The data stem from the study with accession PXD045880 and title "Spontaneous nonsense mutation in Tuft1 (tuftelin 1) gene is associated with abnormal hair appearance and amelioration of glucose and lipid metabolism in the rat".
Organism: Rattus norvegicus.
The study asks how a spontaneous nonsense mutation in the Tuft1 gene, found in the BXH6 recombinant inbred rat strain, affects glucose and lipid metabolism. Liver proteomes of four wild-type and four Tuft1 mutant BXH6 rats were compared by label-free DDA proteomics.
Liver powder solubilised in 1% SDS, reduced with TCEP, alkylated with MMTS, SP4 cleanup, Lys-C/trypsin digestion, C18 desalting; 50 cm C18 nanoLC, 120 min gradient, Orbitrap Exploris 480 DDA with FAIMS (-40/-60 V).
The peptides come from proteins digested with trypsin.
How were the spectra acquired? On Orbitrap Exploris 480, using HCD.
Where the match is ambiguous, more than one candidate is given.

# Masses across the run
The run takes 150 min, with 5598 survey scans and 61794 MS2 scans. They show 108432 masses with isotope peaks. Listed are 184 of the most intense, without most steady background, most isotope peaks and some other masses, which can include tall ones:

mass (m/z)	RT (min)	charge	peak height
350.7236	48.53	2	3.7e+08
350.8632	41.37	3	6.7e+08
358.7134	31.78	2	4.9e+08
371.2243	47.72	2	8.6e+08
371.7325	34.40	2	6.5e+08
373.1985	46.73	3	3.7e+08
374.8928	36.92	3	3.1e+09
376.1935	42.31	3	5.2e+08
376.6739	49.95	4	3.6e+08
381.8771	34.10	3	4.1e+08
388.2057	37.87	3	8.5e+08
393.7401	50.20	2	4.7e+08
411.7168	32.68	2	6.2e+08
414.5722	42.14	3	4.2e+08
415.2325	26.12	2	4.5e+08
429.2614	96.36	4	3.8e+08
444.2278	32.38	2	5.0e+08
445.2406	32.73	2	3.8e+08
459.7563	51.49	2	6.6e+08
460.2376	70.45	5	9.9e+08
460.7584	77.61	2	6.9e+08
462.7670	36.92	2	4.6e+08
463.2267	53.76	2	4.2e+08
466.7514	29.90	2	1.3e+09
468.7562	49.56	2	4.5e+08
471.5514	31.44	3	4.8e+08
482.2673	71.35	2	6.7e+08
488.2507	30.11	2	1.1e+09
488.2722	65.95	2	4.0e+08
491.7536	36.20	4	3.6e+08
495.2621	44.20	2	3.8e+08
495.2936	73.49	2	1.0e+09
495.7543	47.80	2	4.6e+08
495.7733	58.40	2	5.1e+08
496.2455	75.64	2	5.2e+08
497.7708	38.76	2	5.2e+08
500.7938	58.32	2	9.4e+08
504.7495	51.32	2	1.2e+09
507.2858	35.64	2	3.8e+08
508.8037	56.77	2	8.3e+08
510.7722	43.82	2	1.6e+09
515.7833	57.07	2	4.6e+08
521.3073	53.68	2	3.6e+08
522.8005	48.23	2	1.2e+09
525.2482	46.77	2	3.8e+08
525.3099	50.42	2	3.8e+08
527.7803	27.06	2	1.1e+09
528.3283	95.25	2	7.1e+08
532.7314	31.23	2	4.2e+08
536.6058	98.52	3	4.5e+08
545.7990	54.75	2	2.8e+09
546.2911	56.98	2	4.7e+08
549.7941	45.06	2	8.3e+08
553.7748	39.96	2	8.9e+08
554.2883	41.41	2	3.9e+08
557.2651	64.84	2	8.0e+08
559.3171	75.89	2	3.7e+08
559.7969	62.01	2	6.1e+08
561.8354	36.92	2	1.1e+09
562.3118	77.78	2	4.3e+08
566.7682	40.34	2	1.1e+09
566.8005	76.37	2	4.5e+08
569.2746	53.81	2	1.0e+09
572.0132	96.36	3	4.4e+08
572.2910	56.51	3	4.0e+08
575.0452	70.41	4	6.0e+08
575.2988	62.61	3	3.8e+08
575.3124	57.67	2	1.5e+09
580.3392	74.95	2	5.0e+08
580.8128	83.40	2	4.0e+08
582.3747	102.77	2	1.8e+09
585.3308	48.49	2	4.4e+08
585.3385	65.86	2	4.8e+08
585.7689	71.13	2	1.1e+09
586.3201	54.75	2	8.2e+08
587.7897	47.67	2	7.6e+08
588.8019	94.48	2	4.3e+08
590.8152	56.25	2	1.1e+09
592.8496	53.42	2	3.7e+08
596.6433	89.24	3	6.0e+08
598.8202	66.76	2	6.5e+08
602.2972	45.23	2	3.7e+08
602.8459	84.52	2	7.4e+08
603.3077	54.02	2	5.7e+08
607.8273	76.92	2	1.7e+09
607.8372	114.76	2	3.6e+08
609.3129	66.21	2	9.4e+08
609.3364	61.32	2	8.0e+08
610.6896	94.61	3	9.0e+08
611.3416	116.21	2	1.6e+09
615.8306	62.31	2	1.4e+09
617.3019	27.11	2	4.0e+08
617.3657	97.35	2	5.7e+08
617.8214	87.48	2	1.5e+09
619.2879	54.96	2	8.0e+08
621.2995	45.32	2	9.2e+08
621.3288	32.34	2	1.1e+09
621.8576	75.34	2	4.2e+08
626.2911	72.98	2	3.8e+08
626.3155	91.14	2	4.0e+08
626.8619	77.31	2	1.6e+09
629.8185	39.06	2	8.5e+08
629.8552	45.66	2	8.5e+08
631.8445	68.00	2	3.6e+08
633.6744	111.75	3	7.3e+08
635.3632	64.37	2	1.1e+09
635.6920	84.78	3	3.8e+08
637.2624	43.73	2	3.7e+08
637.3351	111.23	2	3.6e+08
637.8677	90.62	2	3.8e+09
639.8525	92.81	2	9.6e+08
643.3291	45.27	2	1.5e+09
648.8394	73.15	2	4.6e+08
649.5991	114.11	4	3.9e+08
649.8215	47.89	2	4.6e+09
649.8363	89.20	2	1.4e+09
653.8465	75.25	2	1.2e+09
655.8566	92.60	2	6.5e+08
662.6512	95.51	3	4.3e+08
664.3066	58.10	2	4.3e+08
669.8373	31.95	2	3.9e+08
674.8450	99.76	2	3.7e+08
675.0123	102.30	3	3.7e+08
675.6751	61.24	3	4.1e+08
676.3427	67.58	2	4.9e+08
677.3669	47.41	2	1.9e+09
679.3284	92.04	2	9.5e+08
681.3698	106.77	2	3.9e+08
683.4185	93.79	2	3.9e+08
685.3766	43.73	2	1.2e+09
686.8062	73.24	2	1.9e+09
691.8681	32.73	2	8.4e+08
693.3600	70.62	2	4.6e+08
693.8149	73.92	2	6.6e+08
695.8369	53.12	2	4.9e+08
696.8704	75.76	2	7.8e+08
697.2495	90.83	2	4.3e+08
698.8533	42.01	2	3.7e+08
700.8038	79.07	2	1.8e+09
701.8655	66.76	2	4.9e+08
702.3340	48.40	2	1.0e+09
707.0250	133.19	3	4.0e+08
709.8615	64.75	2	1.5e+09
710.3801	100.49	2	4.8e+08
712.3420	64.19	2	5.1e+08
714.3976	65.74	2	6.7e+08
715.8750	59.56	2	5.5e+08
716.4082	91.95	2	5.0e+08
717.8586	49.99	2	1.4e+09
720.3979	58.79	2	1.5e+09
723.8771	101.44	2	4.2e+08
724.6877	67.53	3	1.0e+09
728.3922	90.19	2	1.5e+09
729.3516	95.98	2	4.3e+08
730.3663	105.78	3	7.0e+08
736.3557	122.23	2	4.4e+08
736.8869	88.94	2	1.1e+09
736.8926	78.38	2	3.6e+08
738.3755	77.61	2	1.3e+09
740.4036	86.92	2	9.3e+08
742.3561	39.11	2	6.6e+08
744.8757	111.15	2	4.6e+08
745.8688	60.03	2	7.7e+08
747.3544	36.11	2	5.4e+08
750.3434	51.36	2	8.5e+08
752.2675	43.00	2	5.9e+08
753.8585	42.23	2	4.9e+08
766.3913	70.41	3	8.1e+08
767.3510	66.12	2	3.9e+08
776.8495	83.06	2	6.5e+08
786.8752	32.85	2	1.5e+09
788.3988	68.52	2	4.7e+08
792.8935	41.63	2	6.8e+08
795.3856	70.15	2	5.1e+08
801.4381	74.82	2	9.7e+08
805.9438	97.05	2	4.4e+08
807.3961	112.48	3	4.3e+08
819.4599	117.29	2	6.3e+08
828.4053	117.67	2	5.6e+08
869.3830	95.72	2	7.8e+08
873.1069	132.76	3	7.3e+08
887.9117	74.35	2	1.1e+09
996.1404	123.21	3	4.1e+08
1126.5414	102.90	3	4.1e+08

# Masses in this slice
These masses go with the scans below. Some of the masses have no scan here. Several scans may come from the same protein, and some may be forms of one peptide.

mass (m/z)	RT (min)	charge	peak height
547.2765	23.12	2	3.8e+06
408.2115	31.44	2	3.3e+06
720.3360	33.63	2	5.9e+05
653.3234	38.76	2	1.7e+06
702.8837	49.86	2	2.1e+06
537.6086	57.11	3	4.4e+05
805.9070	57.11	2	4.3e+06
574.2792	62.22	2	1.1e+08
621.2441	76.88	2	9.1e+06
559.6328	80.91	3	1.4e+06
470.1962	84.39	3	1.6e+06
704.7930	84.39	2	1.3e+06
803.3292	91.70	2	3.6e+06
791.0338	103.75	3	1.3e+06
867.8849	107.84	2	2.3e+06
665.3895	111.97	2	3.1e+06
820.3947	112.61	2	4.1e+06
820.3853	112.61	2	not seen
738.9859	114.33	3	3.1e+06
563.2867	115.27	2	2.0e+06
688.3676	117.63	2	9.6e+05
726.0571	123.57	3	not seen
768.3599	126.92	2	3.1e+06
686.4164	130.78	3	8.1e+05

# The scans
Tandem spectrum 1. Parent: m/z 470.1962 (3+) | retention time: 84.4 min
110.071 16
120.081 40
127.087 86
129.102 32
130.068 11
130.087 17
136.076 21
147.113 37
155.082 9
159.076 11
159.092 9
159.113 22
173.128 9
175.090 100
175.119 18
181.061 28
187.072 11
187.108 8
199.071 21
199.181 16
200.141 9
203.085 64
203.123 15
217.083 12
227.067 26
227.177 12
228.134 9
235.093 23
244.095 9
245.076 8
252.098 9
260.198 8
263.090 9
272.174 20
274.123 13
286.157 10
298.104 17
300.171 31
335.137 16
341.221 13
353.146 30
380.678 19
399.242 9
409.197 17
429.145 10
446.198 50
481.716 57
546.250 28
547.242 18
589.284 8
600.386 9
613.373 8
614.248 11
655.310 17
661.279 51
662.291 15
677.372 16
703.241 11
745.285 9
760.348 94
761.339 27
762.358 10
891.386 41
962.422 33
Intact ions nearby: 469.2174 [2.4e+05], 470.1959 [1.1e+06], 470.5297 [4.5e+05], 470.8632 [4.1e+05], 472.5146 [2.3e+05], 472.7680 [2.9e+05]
First choice: EDAMAMVDHC[Methylthio]LK (confident)
From: Matrin-3 (Matr3, P43244)
Assigned peaks: {"110.071": "imm(H)", "129.102": "y1-H2O+", "130.087": "y1-NH3+", "147.113": "y1+", "217.083": "a2+", "227.067": "b2-H2O+", "245.076": "b2+", "260.198": "y2+", "274.123": "int(AMA)", "298.104": "b3-H2O+", "380.678": "y6++", "409.197": "y3+", "429.145": "b4-H2O+", "446.198": "y7++", "481.716": "y8++", "546.250": "y4+", "547.242": "y9++", "661.279": "y5+", "760.348": "y6+", "891.386": "y7+", "962.422": "y8+"}

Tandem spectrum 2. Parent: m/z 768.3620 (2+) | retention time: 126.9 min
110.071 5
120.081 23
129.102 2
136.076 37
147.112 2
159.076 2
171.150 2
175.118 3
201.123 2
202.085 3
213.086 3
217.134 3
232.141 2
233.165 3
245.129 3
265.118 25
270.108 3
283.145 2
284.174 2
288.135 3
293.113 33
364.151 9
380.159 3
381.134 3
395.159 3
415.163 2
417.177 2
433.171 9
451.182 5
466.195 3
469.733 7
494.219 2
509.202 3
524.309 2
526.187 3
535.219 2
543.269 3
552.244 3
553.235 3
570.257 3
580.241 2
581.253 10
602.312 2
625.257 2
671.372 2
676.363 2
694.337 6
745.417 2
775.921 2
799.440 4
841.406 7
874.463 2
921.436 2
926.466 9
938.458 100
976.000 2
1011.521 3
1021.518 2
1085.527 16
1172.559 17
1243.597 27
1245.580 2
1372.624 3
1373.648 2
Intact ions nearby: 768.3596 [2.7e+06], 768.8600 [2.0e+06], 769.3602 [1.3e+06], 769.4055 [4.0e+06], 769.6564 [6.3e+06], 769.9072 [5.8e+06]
First choice: YEASFPFLSLC[Methylthio]GR (fairly confident)
From: UPF0598 protein C8orf82 homolog (Q642A4)
Assigned peaks: {"120.081": "imm(F)", "136.076": "imm(Y)", "159.076": "int(AS)", "175.118": "y1+", "201.123": "int(LS)", "217.134": "int(FP-CO)", "232.141": "y2+", "245.129": "int(FP)", "265.118": "a2+", "293.113": "b2+", "364.151": "b3+", "381.134": "y3+", "433.171": "b4-H2O+", "451.182": "b4+", "469.733": "y8++", "494.219": "y4+", "543.269": "y9++", "580.241": "b5-H2O+", "581.253": "y5+", "694.337": "y6+", "841.406": "y7+", "921.436": "y8-NH3+", "938.458": "y8+", "1085.527": "y9+", "1172.559": "y10+", "1243.597": "y11+"}

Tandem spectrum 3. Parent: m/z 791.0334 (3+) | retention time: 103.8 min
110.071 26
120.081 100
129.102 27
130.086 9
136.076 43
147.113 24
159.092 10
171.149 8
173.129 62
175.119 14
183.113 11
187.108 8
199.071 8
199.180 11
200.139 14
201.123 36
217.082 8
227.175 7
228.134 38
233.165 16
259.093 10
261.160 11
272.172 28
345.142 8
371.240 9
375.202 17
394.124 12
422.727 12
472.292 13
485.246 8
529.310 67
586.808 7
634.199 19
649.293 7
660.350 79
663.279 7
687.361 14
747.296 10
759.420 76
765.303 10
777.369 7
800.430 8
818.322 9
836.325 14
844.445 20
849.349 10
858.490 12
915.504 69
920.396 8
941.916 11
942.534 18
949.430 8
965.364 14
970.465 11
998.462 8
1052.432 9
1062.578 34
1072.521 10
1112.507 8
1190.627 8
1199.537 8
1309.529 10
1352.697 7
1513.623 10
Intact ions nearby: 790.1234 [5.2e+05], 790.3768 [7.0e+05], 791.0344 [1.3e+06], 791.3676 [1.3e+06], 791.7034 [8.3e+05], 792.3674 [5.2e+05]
First choice: EEYDDLAESEQFGVVMGTVPR (confident)
From: Protein diaphanous homolog 1 (Diaph1, F1M775)
Assigned peaks: {"120.081": "imm(F)", "136.076": "imm(Y)", "173.129": "int(TV-CO)", "175.119": "y1+", "183.113": "int(TV-H2O)", "199.071": "int(ES-H2O)", "201.123": "int(TV)", "217.082": "int(ES)", "228.134": "y4-NH3++", "259.093": "b2+", "272.172": "y2+", "345.142": "int(SEQ)", "371.240": "y3+", "394.124": "int(YDD)", "472.292": "y4+", "529.310": "y5+", "586.808": "y11-H2O++", "634.199": "b5-H2O+", "660.350": "y6+", "747.296": "b6-H2O+", "759.420": "y7+", "765.303": "b6+", "818.322": "b7-H2O+", "836.325": "b7+", "858.490": "y8+", "915.504": "y9+", "965.364": "b8+", "1062.578": "y10+", "1112.507": "y20-H2O++", "1190.627": "y11+", "1309.529": "b11+", "1513.623": "b13+"}

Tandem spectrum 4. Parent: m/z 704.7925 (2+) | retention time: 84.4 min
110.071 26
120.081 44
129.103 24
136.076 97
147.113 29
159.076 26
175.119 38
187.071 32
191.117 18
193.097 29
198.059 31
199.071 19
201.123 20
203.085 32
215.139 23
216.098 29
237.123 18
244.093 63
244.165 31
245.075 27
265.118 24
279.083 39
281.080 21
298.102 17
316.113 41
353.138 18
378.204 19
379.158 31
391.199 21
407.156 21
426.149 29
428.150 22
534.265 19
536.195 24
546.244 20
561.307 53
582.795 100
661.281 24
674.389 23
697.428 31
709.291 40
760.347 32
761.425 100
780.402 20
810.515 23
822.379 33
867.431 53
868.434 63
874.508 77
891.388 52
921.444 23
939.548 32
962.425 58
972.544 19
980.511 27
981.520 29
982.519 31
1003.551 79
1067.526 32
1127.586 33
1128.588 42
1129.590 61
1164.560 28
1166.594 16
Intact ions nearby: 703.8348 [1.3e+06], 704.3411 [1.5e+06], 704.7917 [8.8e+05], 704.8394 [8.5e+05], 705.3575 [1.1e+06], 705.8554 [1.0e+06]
Same neutral mass as scan 1, at another charge and at about the same time. Shared peaks include that scan's b2+, y1+, y4+, y5+, y6+, y7+ and y8+.
First choice: EDAMAMVDHC[Methylthio]LK (fairly confident)
From: Matrin-3 (Matr3, P43244)
Assigned peaks: {"110.071": "imm(H)", "129.103": "y1-H2O+", "147.113": "y1+", "245.075": "b2+", "298.102": "b3-H2O+", "316.113": "b3+", "546.244": "y4+", "661.281": "y5+", "760.347": "y6+", "891.388": "y7+", "962.425": "y8+"}
Another precursor seems to contribute: DAGYEISLGLM[Oxidation]PK, 2+, precursor 705.36. Ions: b2+ 187.071, b3+ 244.093, y2+ 244.165, y3+ 391.199, b4+ 407.156, b5+ 536.195, y5+ 561.307, y6+ 674.389, y7+ 761.425, y8+ 874.508, y9+ 1003.551

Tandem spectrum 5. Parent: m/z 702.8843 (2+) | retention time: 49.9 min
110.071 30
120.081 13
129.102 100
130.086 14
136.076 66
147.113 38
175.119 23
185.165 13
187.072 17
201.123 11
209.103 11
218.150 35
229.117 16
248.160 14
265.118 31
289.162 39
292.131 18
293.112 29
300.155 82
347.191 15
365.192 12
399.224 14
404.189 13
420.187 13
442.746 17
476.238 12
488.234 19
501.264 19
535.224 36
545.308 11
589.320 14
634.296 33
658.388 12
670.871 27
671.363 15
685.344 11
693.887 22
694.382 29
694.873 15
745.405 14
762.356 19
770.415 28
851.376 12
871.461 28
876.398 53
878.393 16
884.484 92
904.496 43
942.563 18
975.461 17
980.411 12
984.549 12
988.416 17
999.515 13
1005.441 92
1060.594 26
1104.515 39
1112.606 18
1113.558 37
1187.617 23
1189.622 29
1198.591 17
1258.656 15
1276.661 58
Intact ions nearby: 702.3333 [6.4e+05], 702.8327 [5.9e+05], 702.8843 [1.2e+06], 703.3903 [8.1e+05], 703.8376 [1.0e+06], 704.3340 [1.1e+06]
First choice: KSEGVTTILEEAK (confident)
From: Protein diaphanous homolog 1 (Diaph1, F1M775)
Assigned peaks: {"129.102": "y1-H2O+", "130.086": "y1-NH3+", "147.113": "y1+", "201.123": "y2-NH3+", "218.150": "y2+", "347.191": "y3+", "476.238": "y4+", "501.264": "b5+", "589.320": "y5+", "685.344": "b7-H2O+", "693.887": "p-H2O++", "694.382": "p-NH3++", "904.496": "y8+", "1060.594": "y10+", "1187.617": "b11+", "1189.622": "y11+", "1258.656": "b12+", "1276.661": "y12+"}

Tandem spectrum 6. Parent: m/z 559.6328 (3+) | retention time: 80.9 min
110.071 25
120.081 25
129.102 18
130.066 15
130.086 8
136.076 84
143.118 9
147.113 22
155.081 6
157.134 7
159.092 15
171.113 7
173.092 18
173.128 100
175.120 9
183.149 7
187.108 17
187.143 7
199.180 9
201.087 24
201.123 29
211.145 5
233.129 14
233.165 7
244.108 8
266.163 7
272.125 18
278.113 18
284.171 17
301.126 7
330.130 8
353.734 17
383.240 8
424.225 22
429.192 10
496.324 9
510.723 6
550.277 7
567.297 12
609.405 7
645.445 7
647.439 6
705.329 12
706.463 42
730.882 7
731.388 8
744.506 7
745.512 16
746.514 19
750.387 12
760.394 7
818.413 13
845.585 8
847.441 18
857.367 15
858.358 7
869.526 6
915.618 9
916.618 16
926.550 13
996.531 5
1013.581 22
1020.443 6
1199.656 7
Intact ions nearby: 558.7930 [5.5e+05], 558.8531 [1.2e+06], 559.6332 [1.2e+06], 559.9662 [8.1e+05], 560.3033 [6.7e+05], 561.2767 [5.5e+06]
First choice: TVYNWSGYPLLVHK (confident)
From: Phospholipase B-like 1 (Plbd1, Q5U2V4)
Assigned peaks: {"110.071": "imm(H)", "129.102": "y1-H2O+", "130.086": "y1-NH3+", "136.076": "imm(Y)", "147.113": "y1+", "159.092": "imm(W)", "173.128": "a2+", "183.149": "int(PL-CO)", "201.123": "b2+", "211.145": "int(PL)", "266.163": "y2-H2O+", "278.113": "int(YN)", "284.171": "y2+", "353.734": "y6++", "383.240": "y3+", "496.324": "y4+", "609.405": "y5+", "706.463": "y6+", "869.526": "y7+", "926.550": "y8+", "1013.581": "y9+", "1199.656": "y10+"}

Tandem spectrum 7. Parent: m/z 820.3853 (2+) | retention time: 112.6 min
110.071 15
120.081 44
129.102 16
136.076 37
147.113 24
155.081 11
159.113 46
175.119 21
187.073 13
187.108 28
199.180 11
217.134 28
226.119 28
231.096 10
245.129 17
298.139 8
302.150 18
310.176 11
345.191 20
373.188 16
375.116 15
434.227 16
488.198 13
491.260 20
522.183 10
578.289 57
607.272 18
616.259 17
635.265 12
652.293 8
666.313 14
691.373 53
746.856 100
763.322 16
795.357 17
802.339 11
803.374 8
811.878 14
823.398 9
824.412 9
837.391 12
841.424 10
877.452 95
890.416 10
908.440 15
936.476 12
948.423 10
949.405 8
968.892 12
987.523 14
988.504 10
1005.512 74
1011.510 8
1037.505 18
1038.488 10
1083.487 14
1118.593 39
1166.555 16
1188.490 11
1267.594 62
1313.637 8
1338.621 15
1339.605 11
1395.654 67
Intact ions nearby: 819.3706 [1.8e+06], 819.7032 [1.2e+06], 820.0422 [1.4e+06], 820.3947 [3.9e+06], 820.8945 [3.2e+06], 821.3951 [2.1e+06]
First choice: FPGAC[Methylthio]LQWLSGSTAR (fairly confident)
From: Cytochrome P450 4A2 (Cyp4a2, P20816)
Assigned peaks: {"120.081": "imm(F)", "155.081": "int(PG)", "175.119": "y1+", "217.134": "a2+", "226.119": "int(PGA)", "245.129": "b2+", "302.150": "b3+", "345.191": "a4+", "373.188": "b4+", "375.116": "int(PGAC[Methylthio])", "488.198": "int(PGAC[Methylthio]L)", "491.260": "y5+", "522.183": "b5+", "578.289": "y6+", "607.272": "a6+", "616.259": "int(PGAC[Methylthio]LQ)", "635.265": "b6+", "691.373": "y7+", "746.856": "y14++", "763.322": "b7+", "811.878": "p-NH3++", "877.452": "y8+", "949.405": "b8+", "1005.512": "y9+", "1118.593": "y10+", "1267.594": "y11+", "1338.621": "y12+", "1395.654": "y13+"}
Another precursor seems to contribute: VIHNEFTLGEEC[Methylthio]ELETMTGEK, 3+, precursor 819.04. Ions: y1+ 147.113, y4+ 434.227, y6+ 666.313, y7+ 795.357, b7+ 841.424, y8+ 908.440

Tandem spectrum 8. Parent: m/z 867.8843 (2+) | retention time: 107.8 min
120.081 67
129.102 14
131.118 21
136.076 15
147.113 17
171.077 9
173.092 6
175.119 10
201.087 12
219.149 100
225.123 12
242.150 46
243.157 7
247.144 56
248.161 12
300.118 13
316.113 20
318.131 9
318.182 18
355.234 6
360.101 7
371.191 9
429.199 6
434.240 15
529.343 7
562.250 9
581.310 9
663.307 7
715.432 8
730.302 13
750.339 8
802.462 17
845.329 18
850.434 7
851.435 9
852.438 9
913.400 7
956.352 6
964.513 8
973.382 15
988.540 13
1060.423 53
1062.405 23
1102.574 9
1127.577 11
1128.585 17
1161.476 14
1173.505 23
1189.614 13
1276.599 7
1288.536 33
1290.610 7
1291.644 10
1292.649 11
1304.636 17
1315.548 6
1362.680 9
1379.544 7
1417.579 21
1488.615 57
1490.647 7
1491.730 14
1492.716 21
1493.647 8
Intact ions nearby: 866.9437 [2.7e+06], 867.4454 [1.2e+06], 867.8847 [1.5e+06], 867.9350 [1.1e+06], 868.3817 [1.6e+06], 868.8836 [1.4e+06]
First choice: FVAEDLSQDC[Methylthio]FWTK (confident)
From: Protein diaphanous homolog 1 (Diaph1, F1M775)
Assigned peaks: {"120.081": "imm(F)", "129.102": "y1-H2O+", "147.113": "y1+", "173.092": "int(AE-CO)", "201.087": "int(AE)", "219.149": "a2+", "247.144": "b2+", "248.161": "y2+", "316.113": "int(AED)", "318.182": "b3+", "429.199": "int(AEDL)", "434.240": "y3+", "562.250": "b5+", "581.310": "y4+", "730.302": "y5+", "845.329": "y6+", "973.382": "y7+", "1060.423": "y8+", "1173.505": "y9+", "1288.536": "y10+", "1417.579": "y11+", "1488.615": "y12+"}
Another precursor seems to contribute: STELDSNWSWLQLR, 2+, precursor 867.94. Ions: y1+ 175.119, b3+ 318.131, y4+ 529.343, y6+ 802.462, y7+ 988.540, y8+ 1102.574, y9+ 1189.614, y10+ 1304.636

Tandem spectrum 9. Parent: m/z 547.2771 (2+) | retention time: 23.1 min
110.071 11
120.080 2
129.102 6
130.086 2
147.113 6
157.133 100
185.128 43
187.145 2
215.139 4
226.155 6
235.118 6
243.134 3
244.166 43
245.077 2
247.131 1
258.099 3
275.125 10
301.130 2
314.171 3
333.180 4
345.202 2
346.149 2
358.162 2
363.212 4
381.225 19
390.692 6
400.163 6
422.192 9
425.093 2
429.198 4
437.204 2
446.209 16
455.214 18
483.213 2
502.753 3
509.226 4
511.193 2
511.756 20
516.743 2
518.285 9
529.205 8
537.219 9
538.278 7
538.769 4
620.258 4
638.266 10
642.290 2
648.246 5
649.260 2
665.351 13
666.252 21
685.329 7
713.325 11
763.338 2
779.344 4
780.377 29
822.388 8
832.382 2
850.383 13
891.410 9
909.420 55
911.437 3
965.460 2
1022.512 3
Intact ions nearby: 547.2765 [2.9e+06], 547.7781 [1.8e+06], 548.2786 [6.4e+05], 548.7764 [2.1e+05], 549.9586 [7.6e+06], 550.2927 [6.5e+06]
First choice: ALEDFHHPK (confident)
From: Hydroxylysine kinase (Hykk, A6J4N2)
Assigned peaks: {"110.071": "imm(H)", "120.080": "imm(F)", "129.102": "y1-H2O+", "130.086": "y1-NH3+", "147.113": "y1+", "157.133": "a2+", "185.128": "b2+", "215.139": "int(LE-CO)", "226.155": "y2-H2O+", "235.118": "int(HP)", "243.134": "int(LE)", "244.166": "y2+", "245.077": "int(ED)", "247.131": "int(HH-CO)", "275.125": "int(HH)", "314.171": "b3+", "333.180": "y5++", "358.162": "int(LED)", "363.212": "y3-H2O+", "381.225": "y3+", "390.692": "y6++", "400.163": "int(DFH)", "422.192": "int(FHH)", "429.198": "b4+", "446.209": "y7-H2O++", "455.214": "y7++", "502.753": "y8-H2O++", "511.756": "y8++", "518.285": "y4+", "529.205": "int(EDFH)", "537.219": "int(DFHH)", "665.351": "y5+", "685.329": "a6+", "713.325": "b6+", "780.377": "y6+", "822.388": "a7+", "850.383": "b7+", "891.410": "y7-H2O+", "909.420": "y7+", "1022.512": "y8+"}

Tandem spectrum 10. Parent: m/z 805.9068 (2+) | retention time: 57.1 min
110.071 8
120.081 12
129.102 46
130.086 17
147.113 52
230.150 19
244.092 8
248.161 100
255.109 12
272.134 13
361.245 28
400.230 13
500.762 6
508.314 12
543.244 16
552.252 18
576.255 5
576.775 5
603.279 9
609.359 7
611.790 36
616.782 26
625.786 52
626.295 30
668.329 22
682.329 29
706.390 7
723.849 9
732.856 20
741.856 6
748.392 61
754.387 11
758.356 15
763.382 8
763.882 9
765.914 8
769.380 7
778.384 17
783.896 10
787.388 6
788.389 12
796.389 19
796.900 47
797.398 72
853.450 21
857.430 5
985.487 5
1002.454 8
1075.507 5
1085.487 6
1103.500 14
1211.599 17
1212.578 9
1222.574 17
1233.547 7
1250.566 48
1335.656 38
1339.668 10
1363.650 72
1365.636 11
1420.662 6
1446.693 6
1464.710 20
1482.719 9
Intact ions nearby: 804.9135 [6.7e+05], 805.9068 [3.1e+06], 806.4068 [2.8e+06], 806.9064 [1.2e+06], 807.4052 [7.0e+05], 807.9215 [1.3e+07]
First choice: DRKPEQVC[Methylthio]TFITK (confident)
From: Dipeptidyl peptidase 4 (Dpp4, P14740)
Assigned peaks: {"120.081": "imm(F)", "129.102": "y1-H2O+", "130.086": "y1-NH3+", "147.113": "y1+", "230.150": "y2-H2O+", "248.161": "y2+", "255.109": "b2-NH3+", "272.134": "b2+", "361.245": "y3+", "400.230": "b3+", "508.314": "y4+", "543.244": "b9-H2O++", "552.252": "b9++", "609.359": "y5+", "616.782": "b10-H2O++", "625.786": "b10++", "682.329": "b11++", "723.849": "b12-H2O++", "732.856": "b12++", "748.392": "y12++", "754.387": "b6+", "758.356": "y6+", "796.900": "p-H2O++", "797.398": "p-NH3++", "853.450": "b7+", "857.430": "y7+", "985.487": "y8+", "1002.454": "b8+", "1075.507": "a9+", "1085.487": "b9-H2O+", "1103.500": "b9+", "1222.574": "a10+", "1233.547": "b10-NH3+", "1250.566": "b10+", "1335.656": "a11+", "1339.668": "y11+", "1363.650": "b11+", "1446.693": "b12-H2O+", "1464.710": "b12+"}

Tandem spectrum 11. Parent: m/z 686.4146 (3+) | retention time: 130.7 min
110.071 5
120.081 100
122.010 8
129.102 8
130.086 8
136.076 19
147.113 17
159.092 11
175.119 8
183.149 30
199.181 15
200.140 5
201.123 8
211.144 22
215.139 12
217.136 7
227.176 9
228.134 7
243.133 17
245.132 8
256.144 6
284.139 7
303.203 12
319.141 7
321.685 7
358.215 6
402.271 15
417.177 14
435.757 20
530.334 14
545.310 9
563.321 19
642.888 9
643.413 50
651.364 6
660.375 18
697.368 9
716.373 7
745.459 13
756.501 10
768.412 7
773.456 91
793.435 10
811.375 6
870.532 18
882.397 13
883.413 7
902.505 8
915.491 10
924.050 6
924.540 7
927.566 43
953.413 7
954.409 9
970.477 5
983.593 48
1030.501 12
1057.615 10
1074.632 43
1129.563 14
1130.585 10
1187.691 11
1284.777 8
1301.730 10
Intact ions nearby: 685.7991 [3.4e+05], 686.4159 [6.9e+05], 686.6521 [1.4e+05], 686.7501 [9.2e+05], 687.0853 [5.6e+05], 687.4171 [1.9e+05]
First choice: LPPGPTPLPIFGNILQVGVK (confident)
From: Cytochrome P450 2C70 (Cyp2c70, P19225)
Assigned peaks: {"120.081": "imm(F)", "129.102": "y1-H2O+", "130.086": "y1-NH3+", "147.113": "y1+", "183.149": "a2+", "199.181": "int(IL-CO)", "200.140": "int(NI-CO)", "211.144": "b2+", "227.176": "int(IL)", "228.134": "int(NI)", "303.203": "y3+", "319.141": "int(FGN)", "358.215": "int(PIF)", "402.271": "y4+", "530.334": "y5+", "545.310": "b6-H2O+", "563.321": "b6+", "642.888": "y12++", "643.413": "y6+", "660.375": "b7+", "745.459": "a8+", "756.501": "y7+", "773.456": "b8+", "870.532": "y8+", "924.050": "y18++", "927.566": "y9+", "983.593": "b10+", "1057.615": "y10-NH3+", "1074.632": "y10+", "1187.691": "b12+", "1284.777": "y12+", "1301.730": "b13+"}

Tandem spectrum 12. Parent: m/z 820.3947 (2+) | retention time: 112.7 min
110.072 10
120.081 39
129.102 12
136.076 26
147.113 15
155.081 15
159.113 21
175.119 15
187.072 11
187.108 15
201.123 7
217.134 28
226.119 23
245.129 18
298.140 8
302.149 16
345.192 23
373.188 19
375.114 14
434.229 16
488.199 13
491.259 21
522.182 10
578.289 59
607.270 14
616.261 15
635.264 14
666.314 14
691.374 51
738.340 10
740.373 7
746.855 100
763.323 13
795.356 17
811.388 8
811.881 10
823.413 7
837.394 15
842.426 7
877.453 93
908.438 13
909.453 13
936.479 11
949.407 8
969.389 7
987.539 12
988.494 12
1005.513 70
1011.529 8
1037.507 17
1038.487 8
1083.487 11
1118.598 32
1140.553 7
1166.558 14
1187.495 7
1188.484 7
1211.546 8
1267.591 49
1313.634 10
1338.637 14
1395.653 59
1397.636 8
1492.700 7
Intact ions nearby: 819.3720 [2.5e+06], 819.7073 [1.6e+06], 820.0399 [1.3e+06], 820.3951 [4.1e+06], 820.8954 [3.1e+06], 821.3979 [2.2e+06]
The same precursor as scan 7 and at about the same time. The peaks in common include scan 7's y7+, y8+, y9+, y10+, y11+, y12+, y13+ and y14++.
First choice: FPGAC[Methylthio]LQWLSGSTAR (confident)
From: Cytochrome P450 4A2 (Cyp4a2, P20816)
Assigned peaks: {"120.081": "imm(F)", "155.081": "int(PG)", "175.119": "y1+", "201.123": "int(LS)", "217.134": "a2+", "226.119": "int(PGA)", "245.129": "b2+", "302.149": "b3+", "345.192": "a4+", "373.188": "b4+", "375.114": "int(PGAC[Methylthio])", "488.199": "int(PGAC[Methylthio]L)", "491.259": "y5+", "522.182": "b5+", "578.289": "y6+", "607.270": "a6+", "616.261": "int(PGAC[Methylthio]LQ)", "635.264": "b6+", "691.374": "y7+", "738.340": "y14-NH3++", "746.855": "y14++", "763.323": "b7+", "811.388": "p-H2O++", "811.881": "p-NH3++", "877.453": "y8+", "949.407": "b8+", "988.494": "y9-NH3+", "1005.513": "y9+", "1118.598": "y10+", "1267.591": "y11+", "1338.637": "y12+", "1395.653": "y13+", "1492.700": "y14+"}
Another precursor seems to contribute: VIHNEFTLGEEC[Methylthio]ELETMTGEK, 3+, precursor 819.04. Ions: y1+ 147.113, y6+ 666.314, b6+ 740.373, y7+ 795.356, y8+ 908.438, b9+ 1011.529

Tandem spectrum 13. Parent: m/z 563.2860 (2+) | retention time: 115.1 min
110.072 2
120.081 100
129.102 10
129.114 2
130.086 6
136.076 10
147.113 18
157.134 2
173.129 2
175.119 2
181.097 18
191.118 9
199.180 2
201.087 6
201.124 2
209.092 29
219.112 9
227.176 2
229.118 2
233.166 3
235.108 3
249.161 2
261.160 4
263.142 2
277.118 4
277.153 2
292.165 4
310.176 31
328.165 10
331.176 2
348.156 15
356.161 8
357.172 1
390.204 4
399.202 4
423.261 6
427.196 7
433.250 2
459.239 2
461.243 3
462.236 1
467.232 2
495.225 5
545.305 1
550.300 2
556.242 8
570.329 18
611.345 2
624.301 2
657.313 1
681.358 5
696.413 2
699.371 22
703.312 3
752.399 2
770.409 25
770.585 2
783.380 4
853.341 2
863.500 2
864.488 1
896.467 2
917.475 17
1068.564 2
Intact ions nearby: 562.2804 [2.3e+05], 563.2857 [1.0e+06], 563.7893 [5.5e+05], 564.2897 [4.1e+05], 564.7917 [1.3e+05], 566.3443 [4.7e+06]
First choice: [Gln->pyro-Glu]-QPFAEFIYK (confident)
From: Dihydropyrimidinase (Dpys, Q63150)
Assigned peaks: {"120.081": "imm(F)", "129.102": "y1-H2O+", "130.086": "y1-NH3+", "136.076": "imm(Y)", "147.113": "y1+", "181.097": "a2+", "191.118": "int(FA-CO)", "201.087": "int(AE)", "209.092": "b2+", "219.112": "int(FA)", "233.166": "int(FI-CO)", "261.160": "int(FI)", "277.118": "int(EF)", "277.153": "y4-NH3++", "292.165": "y2-H2O+", "310.176": "y2+", "328.165": "a3+", "348.156": "int(FAE)", "356.161": "b3+", "390.204": "int(EFI)", "399.202": "a4+", "423.261": "y3+", "427.196": "b4+", "459.239": "y7++", "461.243": "int(AEFI)", "495.225": "int(FAEF)", "556.242": "b5+", "570.329": "y4+", "681.358": "y5-H2O+", "699.371": "y5+", "703.312": "b6+", "752.399": "y6-H2O+", "770.409": "y6+", "917.475": "y7+"}

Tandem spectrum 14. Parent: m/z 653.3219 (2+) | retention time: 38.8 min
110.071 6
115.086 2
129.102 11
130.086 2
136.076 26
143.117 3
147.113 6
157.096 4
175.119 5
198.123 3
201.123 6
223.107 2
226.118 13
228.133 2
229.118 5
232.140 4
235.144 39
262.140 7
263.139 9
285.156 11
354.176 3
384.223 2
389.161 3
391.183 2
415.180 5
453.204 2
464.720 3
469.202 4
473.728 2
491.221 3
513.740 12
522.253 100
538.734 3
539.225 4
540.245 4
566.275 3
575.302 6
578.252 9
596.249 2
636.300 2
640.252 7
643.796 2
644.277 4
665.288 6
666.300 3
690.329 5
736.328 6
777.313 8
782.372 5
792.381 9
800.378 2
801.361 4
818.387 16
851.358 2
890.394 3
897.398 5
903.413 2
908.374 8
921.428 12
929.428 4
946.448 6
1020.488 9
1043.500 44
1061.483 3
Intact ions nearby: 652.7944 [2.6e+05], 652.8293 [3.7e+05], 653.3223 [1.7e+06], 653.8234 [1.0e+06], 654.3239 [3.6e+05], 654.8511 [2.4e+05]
First choice: YVPQQDALEDK (confident)
From: FERM, ARHGEF and pleckstrin domain-containing protein 1 (Farp1, F1LYQ8)
Assigned peaks: {"129.102": "y1-H2O+", "130.086": "y1-NH3+", "136.076": "imm(Y)", "147.113": "y1+", "198.123": "int(PQ-CO)", "226.118": "int(PQ)", "235.144": "a2+", "262.140": "y2+", "263.139": "b2+", "354.176": "int(PQQ)", "391.183": "y3+", "464.720": "y8-H2O++", "469.202": "int(PQQD)", "473.728": "y8++", "513.740": "y9-NH3++", "522.253": "y9++", "540.245": "int(PQQDA)", "575.302": "y5+", "690.329": "y6+", "800.378": "y7-H2O+", "801.361": "y7-NH3+", "818.387": "y7+", "929.428": "y8-NH3+", "946.448": "y8+", "1043.500": "y9+"}

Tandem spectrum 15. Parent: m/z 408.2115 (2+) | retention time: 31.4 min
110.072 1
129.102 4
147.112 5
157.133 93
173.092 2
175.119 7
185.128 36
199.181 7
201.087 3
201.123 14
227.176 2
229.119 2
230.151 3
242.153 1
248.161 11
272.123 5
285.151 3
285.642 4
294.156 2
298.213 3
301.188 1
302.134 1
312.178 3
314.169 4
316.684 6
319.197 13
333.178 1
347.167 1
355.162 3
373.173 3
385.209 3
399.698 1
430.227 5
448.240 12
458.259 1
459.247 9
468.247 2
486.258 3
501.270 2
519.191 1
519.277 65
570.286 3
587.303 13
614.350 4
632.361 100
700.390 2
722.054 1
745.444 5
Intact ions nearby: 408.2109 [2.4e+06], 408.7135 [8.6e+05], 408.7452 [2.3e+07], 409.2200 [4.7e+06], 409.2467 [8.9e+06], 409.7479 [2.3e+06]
First choice: DIHMATK (fairly confident)
From: Bridge-like lipid transfer protein family member 1 (Bltp1, F1LVK0)
Assigned peaks: {"110.072": "imm(H)", "129.102": "y1-H2O+", "147.112": "y1+", "201.123": "a2+", "229.119": "b2+", "230.151": "y2-H2O+", "248.161": "y2+", "285.151": "y5-H2O++", "285.642": "y5-NH3++", "294.156": "y5++", "301.188": "y3-H2O+", "319.197": "y3+", "399.698": "p-NH3++", "587.303": "y5+", "700.390": "y6+"}

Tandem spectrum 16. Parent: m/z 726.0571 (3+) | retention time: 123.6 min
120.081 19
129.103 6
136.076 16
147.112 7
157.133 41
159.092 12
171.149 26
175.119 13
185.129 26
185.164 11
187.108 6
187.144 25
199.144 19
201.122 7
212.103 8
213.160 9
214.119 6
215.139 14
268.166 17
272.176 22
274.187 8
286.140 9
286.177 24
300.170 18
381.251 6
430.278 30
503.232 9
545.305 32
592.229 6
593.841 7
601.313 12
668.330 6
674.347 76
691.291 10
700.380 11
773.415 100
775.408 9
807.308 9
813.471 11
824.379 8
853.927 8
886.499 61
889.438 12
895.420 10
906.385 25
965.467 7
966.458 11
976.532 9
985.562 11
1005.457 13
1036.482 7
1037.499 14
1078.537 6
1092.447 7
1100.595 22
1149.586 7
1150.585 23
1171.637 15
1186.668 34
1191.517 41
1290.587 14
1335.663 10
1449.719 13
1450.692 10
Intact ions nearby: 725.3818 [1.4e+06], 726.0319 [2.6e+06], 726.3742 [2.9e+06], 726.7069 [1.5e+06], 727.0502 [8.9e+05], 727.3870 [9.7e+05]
First choice: AITIASAVNC[Methylthio]PLYIVHVMSK (fairly confident)
From: Dihydropyrimidinase (Dpys, Q63150)
Assigned peaks: {"129.103": "y1-H2O+", "136.076": "imm(Y)", "147.112": "y1+", "157.133": "a2+", "185.129": "b2+", "268.166": "b3-H2O+", "286.177": "b3+", "381.251": "b4-H2O+", "545.305": "y9++", "593.841": "y10++", "601.313": "y5+", "668.330": "y11++", "700.380": "y6+", "813.471": "y7+", "853.927": "y15++", "889.438": "y16++", "976.532": "y8+", "1186.668": "y10+", "1335.663": "y11+", "1449.719": "y12+"}

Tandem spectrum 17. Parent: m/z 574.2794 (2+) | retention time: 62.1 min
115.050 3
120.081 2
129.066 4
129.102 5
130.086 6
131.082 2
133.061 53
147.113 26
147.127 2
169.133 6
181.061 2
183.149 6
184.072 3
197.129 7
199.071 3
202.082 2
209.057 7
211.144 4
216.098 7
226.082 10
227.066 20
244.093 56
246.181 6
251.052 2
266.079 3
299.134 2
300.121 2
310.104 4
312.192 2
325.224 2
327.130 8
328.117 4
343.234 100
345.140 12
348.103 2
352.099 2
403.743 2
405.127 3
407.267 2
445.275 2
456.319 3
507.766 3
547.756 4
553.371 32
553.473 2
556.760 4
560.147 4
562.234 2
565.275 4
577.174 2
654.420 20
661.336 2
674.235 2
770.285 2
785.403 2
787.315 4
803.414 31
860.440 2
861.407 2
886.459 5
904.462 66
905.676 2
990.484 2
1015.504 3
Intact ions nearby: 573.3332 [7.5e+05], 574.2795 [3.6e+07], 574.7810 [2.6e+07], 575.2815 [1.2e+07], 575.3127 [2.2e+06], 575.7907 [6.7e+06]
First choice: DQTC[Methylthio]TPIPVK (confident)
From: Dihydropyrimidinase (Dpys, Q63150)
Assigned peaks: {"129.102": "y1-H2O+", "130.086": "y1-NH3+", "147.113": "y1+", "169.133": "int(PV-CO)", "183.149": "int(PI-CO)", "197.129": "int(PV)", "211.144": "int(PI)", "216.098": "a2+", "226.082": "b2-H2O+", "227.066": "b2-NH3+", "244.093": "b2+", "246.181": "y2+", "251.052": "int(TC[Methylthio])", "312.192": "int(TPI)", "325.224": "y3-H2O+", "327.130": "b3-H2O+", "328.117": "b3-NH3+", "343.234": "y3+", "345.140": "b3+", "348.103": "int(C[Methylthio]TP)", "352.099": "int(TC[Methylthio]T)", "407.267": "int(PIPV)", "456.319": "y4+", "553.371": "y5+", "565.275": "p-H2O++", "577.174": "b5-H2O+", "654.420": "y6+", "785.403": "y7-H2O+", "787.315": "b7-H2O+", "803.414": "y7+", "886.459": "y8-H2O+", "904.462": "y8+", "1015.504": "y9-NH3+"}

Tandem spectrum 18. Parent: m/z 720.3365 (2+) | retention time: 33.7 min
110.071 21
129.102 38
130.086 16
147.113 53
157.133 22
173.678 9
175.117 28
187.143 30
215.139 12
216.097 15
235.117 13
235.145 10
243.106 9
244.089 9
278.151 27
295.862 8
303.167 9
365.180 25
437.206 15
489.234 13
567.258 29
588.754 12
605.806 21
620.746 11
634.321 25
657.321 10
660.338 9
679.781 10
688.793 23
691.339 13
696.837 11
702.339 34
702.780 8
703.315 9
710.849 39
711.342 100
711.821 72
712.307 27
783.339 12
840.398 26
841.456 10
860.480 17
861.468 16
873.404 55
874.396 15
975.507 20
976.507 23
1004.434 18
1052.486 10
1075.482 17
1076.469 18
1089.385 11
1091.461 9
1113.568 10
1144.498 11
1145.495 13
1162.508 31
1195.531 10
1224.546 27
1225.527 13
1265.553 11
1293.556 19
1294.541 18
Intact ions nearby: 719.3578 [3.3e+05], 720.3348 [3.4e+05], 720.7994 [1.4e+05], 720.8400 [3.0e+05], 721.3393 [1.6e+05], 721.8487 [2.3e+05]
First choice: RDQGTVTDMASMK (confident)
From: Phospholipase B-like 1 (Plbd1, Q5U2V4)
Assigned peaks: {"129.102": "y1-H2O+", "130.086": "y1-NH3+", "147.113": "y1+", "278.151": "y2+", "365.180": "y3+", "437.206": "b8++", "567.258": "y5+", "657.321": "b6+", "711.342": "p-H2O++", "711.821": "p-NH3++", "783.339": "y7+", "873.404": "b8+", "1004.434": "b9+", "1075.482": "b10+", "1144.498": "b11-H2O+", "1145.495": "b11-NH3+", "1162.508": "b11+", "1265.553": "y12-H2O+", "1293.556": "b12+"}

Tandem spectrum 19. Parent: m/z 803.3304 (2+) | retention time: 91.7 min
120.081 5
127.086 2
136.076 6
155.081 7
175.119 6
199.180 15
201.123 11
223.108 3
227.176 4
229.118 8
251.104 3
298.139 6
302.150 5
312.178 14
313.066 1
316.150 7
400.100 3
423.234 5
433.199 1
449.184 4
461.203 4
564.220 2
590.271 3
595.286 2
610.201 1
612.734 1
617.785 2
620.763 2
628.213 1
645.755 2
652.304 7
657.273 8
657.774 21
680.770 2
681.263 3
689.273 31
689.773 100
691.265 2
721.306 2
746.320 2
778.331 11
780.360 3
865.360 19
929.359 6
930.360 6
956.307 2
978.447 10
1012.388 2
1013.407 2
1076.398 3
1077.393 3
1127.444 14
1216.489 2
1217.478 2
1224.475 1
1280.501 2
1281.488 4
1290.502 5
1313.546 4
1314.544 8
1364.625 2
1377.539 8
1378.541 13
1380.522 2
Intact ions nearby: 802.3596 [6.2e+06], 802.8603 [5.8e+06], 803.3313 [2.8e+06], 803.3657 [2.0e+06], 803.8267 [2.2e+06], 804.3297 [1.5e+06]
First choice: DLSYC[Methylthio]LSGMYDHR (confident)
From: Heterogeneous nuclear ribonucleoprotein F (Hnrnpf, Q794E4)
Assigned peaks: {"136.076": "imm(Y)", "175.119": "y1+", "201.123": "a2+", "229.118": "b2+", "298.139": "b3-H2O+", "312.178": "y2+", "316.150": "b3+", "400.100": "int(SYC[Methylthio])", "461.203": "b4-H2O+", "564.220": "y9++", "590.271": "y4+", "610.201": "b5-H2O+", "628.213": "b5+", "645.755": "y10++", "689.273": "y11++", "721.306": "y5+", "778.331": "y6+", "865.360": "y7+", "978.447": "y8+", "1127.444": "y9+", "1290.502": "y10+", "1377.539": "y11+"}
Another precursor seems to contribute: IIPGFM[Oxidation]C[Methylthio]QGGDFTR, 2+, precursor 802.36. Ions: b2+ 227.176, y3+ 423.234, y5+ 595.286, y6+ 652.304, y7+ 780.360, y8+ 929.359, y9+ 1076.398

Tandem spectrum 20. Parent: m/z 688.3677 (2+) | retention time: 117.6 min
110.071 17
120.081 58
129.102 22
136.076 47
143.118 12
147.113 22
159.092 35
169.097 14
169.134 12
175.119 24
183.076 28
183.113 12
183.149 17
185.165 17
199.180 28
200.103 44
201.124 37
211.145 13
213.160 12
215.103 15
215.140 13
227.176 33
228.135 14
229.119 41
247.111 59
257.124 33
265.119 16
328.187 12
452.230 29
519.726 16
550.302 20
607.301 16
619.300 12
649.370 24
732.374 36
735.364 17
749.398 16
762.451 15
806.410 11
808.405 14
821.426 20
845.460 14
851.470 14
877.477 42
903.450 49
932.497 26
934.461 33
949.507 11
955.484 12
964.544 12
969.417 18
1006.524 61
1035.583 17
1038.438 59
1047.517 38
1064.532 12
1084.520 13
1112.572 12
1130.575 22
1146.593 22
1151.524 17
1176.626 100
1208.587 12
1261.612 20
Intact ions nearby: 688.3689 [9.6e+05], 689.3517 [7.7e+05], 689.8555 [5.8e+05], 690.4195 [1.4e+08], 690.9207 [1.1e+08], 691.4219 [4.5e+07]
First choice: AQGLEDLVDIFR (confident)
From: WD repeat, SAM and U-box domain-containing protein 1 (Wdsub1, Q5FVN8)
Assigned peaks: {"120.081": "imm(F)", "175.119": "y1+", "183.076": "b2-NH3+", "200.103": "b2+", "257.124": "b3+", "328.187": "int(DLV)", "550.302": "y4+", "649.370": "y5+", "762.451": "y6+", "877.477": "y7+", "1006.524": "y8+", "1176.626": "y10+"}

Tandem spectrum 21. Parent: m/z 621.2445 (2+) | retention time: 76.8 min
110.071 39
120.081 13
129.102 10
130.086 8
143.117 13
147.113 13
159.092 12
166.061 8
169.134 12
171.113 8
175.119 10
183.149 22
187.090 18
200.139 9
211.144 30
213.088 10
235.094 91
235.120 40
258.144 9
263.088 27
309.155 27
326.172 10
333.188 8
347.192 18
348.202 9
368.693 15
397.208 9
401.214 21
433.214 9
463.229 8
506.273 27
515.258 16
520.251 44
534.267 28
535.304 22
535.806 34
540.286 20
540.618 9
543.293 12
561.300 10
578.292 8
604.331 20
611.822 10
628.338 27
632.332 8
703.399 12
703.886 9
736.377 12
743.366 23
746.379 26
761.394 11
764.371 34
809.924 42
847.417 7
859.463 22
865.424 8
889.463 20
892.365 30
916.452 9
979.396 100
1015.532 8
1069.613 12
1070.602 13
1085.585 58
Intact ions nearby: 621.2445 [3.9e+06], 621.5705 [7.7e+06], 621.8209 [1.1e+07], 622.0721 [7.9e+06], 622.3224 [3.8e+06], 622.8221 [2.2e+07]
First choice: C[Methylthio]LSC[Methylthio]DLNPER (confident)
From: Dipeptidyl peptidase 4 (Dpp4, P14740)
Assigned peaks: {"175.119": "y1+", "235.094": "a2+", "263.088": "b2+", "401.214": "y3+", "515.258": "y4+", "628.338": "y5+", "743.366": "y6+", "892.365": "y7+", "979.396": "y8+"}
Another precursor seems to contribute: AVPLINAIDTGR, 2+, precursor 620.36. Ions: b2+ 171.113, y3+ 333.188, y5+ 561.300, y6+ 632.332, y7+ 746.379, y8+ 859.463

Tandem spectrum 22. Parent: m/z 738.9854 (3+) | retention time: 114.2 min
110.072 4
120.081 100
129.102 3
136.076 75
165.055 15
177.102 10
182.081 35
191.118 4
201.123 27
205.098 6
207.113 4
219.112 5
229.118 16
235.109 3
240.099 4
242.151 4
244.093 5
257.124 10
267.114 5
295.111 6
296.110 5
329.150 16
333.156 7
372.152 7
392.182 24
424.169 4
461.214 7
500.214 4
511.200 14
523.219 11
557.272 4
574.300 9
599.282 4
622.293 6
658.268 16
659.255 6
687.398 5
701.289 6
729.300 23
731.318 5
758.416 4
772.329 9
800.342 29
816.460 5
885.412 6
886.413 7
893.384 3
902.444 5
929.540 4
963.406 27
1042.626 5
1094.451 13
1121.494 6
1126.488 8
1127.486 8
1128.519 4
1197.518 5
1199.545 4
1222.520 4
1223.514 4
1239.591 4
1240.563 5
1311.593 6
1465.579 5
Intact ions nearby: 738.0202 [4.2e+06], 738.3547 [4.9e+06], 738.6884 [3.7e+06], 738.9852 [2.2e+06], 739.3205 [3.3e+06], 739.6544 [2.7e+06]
First choice: DLYMVQDQQMYAAFSQC[Methylthio]K (confident)
From: Dihydropyrimidinase (Dpys, Q63150)
Assigned peaks: {"120.081": "imm(F)", "129.102": "y1-H2O+", "136.076": "imm(Y)", "191.118": "int(AF-CO)", "201.123": "a2+", "207.113": "int(YA-CO)", "219.112": "int(AF)", "229.118": "b2+", "235.109": "int(YA)", "244.093": "int(QD)", "257.124": "int(QQ)", "267.114": "int(YM-CO)", "295.111": "int(YM)", "296.110": "y2+", "372.152": "int(QDQ)", "392.182": "b3+", "424.169": "y3+", "511.200": "y4+", "523.219": "b4+", "622.293": "b5+", "658.268": "y5+", "729.300": "y6+", "800.342": "y7+", "963.406": "y8+", "1094.451": "y9+", "1121.494": "b9+", "1222.520": "y10+", "1223.514": "y10+ isotope", "1465.579": "y12+"}

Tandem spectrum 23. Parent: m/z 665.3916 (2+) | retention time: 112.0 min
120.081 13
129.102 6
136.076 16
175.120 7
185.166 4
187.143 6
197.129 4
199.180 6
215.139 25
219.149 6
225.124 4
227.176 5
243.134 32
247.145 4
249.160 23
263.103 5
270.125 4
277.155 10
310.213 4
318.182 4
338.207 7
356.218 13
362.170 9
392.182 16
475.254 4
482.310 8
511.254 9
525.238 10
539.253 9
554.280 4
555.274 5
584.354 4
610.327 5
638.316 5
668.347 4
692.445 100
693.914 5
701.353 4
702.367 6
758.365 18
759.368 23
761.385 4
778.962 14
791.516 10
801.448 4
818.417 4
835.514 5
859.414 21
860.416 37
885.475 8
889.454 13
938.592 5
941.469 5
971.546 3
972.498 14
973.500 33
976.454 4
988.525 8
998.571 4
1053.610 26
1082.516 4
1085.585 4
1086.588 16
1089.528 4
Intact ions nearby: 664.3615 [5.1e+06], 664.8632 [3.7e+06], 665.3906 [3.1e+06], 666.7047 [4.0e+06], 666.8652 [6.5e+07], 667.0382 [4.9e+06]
First choice: YIDFVPIPLPR (fairly confident)
From: Cytochrome P450 2C70 (Cyp2c70, P19225)
Assigned peaks: {"120.081": "imm(F)", "136.076": "imm(Y)", "175.120": "y1+", "249.160": "a2+", "277.155": "b2+", "310.213": "int(VPI)", "362.170": "int(DFV)", "392.182": "b3+", "475.254": "int(IDFV)", "482.310": "y4+", "511.254": "a4+", "539.253": "b4+", "610.327": "a5+", "638.316": "b5+", "692.445": "y6+", "791.516": "y7+", "938.592": "y8+", "1053.610": "y9+"}
Another precursor seems to contribute: ELILTGFTFMR, 2+, precursor 664.36. Ions: b2+ 243.134, b3+ 356.218, y4+ 554.280, y6+ 758.365, y7+ 859.414, y8+ 972.498, y9+ 1085.585

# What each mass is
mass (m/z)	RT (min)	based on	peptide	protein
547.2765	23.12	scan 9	ALEDFHHPK	Hykk
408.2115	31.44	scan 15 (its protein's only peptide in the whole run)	DIHMATK	Bltp1 (rests on one peptide)
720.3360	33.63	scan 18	RDQGTVTDMASMK	Plbd1
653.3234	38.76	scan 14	YVPQQDALEDK	Farp1
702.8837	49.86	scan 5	KSEGVTTILEEAK	Diaph1
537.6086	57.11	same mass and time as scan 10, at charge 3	DRKPEQVC[Methylthio]TFITK	Dpp4
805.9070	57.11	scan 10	DRKPEQVC[Methylthio]TFITK	Dpp4
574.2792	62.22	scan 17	DQTC[Methylthio]TPIPVK	Dpys
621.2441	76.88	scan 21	C[Methylthio]LSC[Methylthio]DLNPER	Dpp4
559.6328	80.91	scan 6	TVYNWSGYPLLVHK	Plbd1
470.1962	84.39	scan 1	EDAMAMVDHC[Methylthio]LK	Matr3
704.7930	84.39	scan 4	EDAMAMVDHC[Methylthio]LK	Matr3
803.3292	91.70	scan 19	DLSYC[Methylthio]LSGMYDHR	Hnrnpf
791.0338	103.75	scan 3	EEYDDLAESEQFGVVMGTVPR	Diaph1
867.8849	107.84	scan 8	FVAEDLSQDC[Methylthio]FWTK	Diaph1
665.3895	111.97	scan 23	YIDFVPIPLPR	Cyp2c70
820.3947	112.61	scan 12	FPGAC[Methylthio]LQWLSGSTAR	Cyp4a2
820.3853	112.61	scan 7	FPGAC[Methylthio]LQWLSGSTAR	Cyp4a2
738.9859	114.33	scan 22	DLYMVQDQQMYAAFSQC[Methylthio]K	Dpys
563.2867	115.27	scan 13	[Gln->pyro-Glu]-QPFAEFIYK	Dpys
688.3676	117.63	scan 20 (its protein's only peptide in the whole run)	AQGLEDLVDIFR	Wdsub1 (rests on one peptide)
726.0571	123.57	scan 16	AITIASAVNC[Methylthio]PLYIVHVMSK	Dpys
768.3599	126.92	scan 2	YEASFPFLSLC[Methylthio]GR	UPF0598 protein C8orf82 homolog (Q642A4)
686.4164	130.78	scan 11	LPPGPTPLPIFGNILQVGVK	Cyp2c70

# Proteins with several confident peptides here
- Scans 3, 5 and 8: 3 peptides of Protein diaphanous homolog 1 (Diaph1, F1M775). These scans cover residues 780-793, 905-925 and 1246-1258 of its 1265 residues.
- Scans 6 and 18: 2 peptides of Phospholipase B-like 1 (Plbd1, Q5U2V4). These scans cover residues 409-422 and 440-452 of its 550 residues.
- Scans 10 and 21: 2 peptides of Dipeptidyl peptidase 4 (Dpp4, P14740). These scans cover residues 388-400 and 445-454 of its 767 residues.
- Scans 11 and 23: 2 peptides of Cytochrome P450 2C70 (Cyp2c70, P19225). These scans cover residues 29-48 and 357-367 of its 489 residues.
- Scans 13, 16, 17 and 22: 4 peptides of Dihydropyrimidinase (Dpys, Q63150). These scans cover residues 166-183, 233-252, 466-474 and 480-489 of its 519 residues.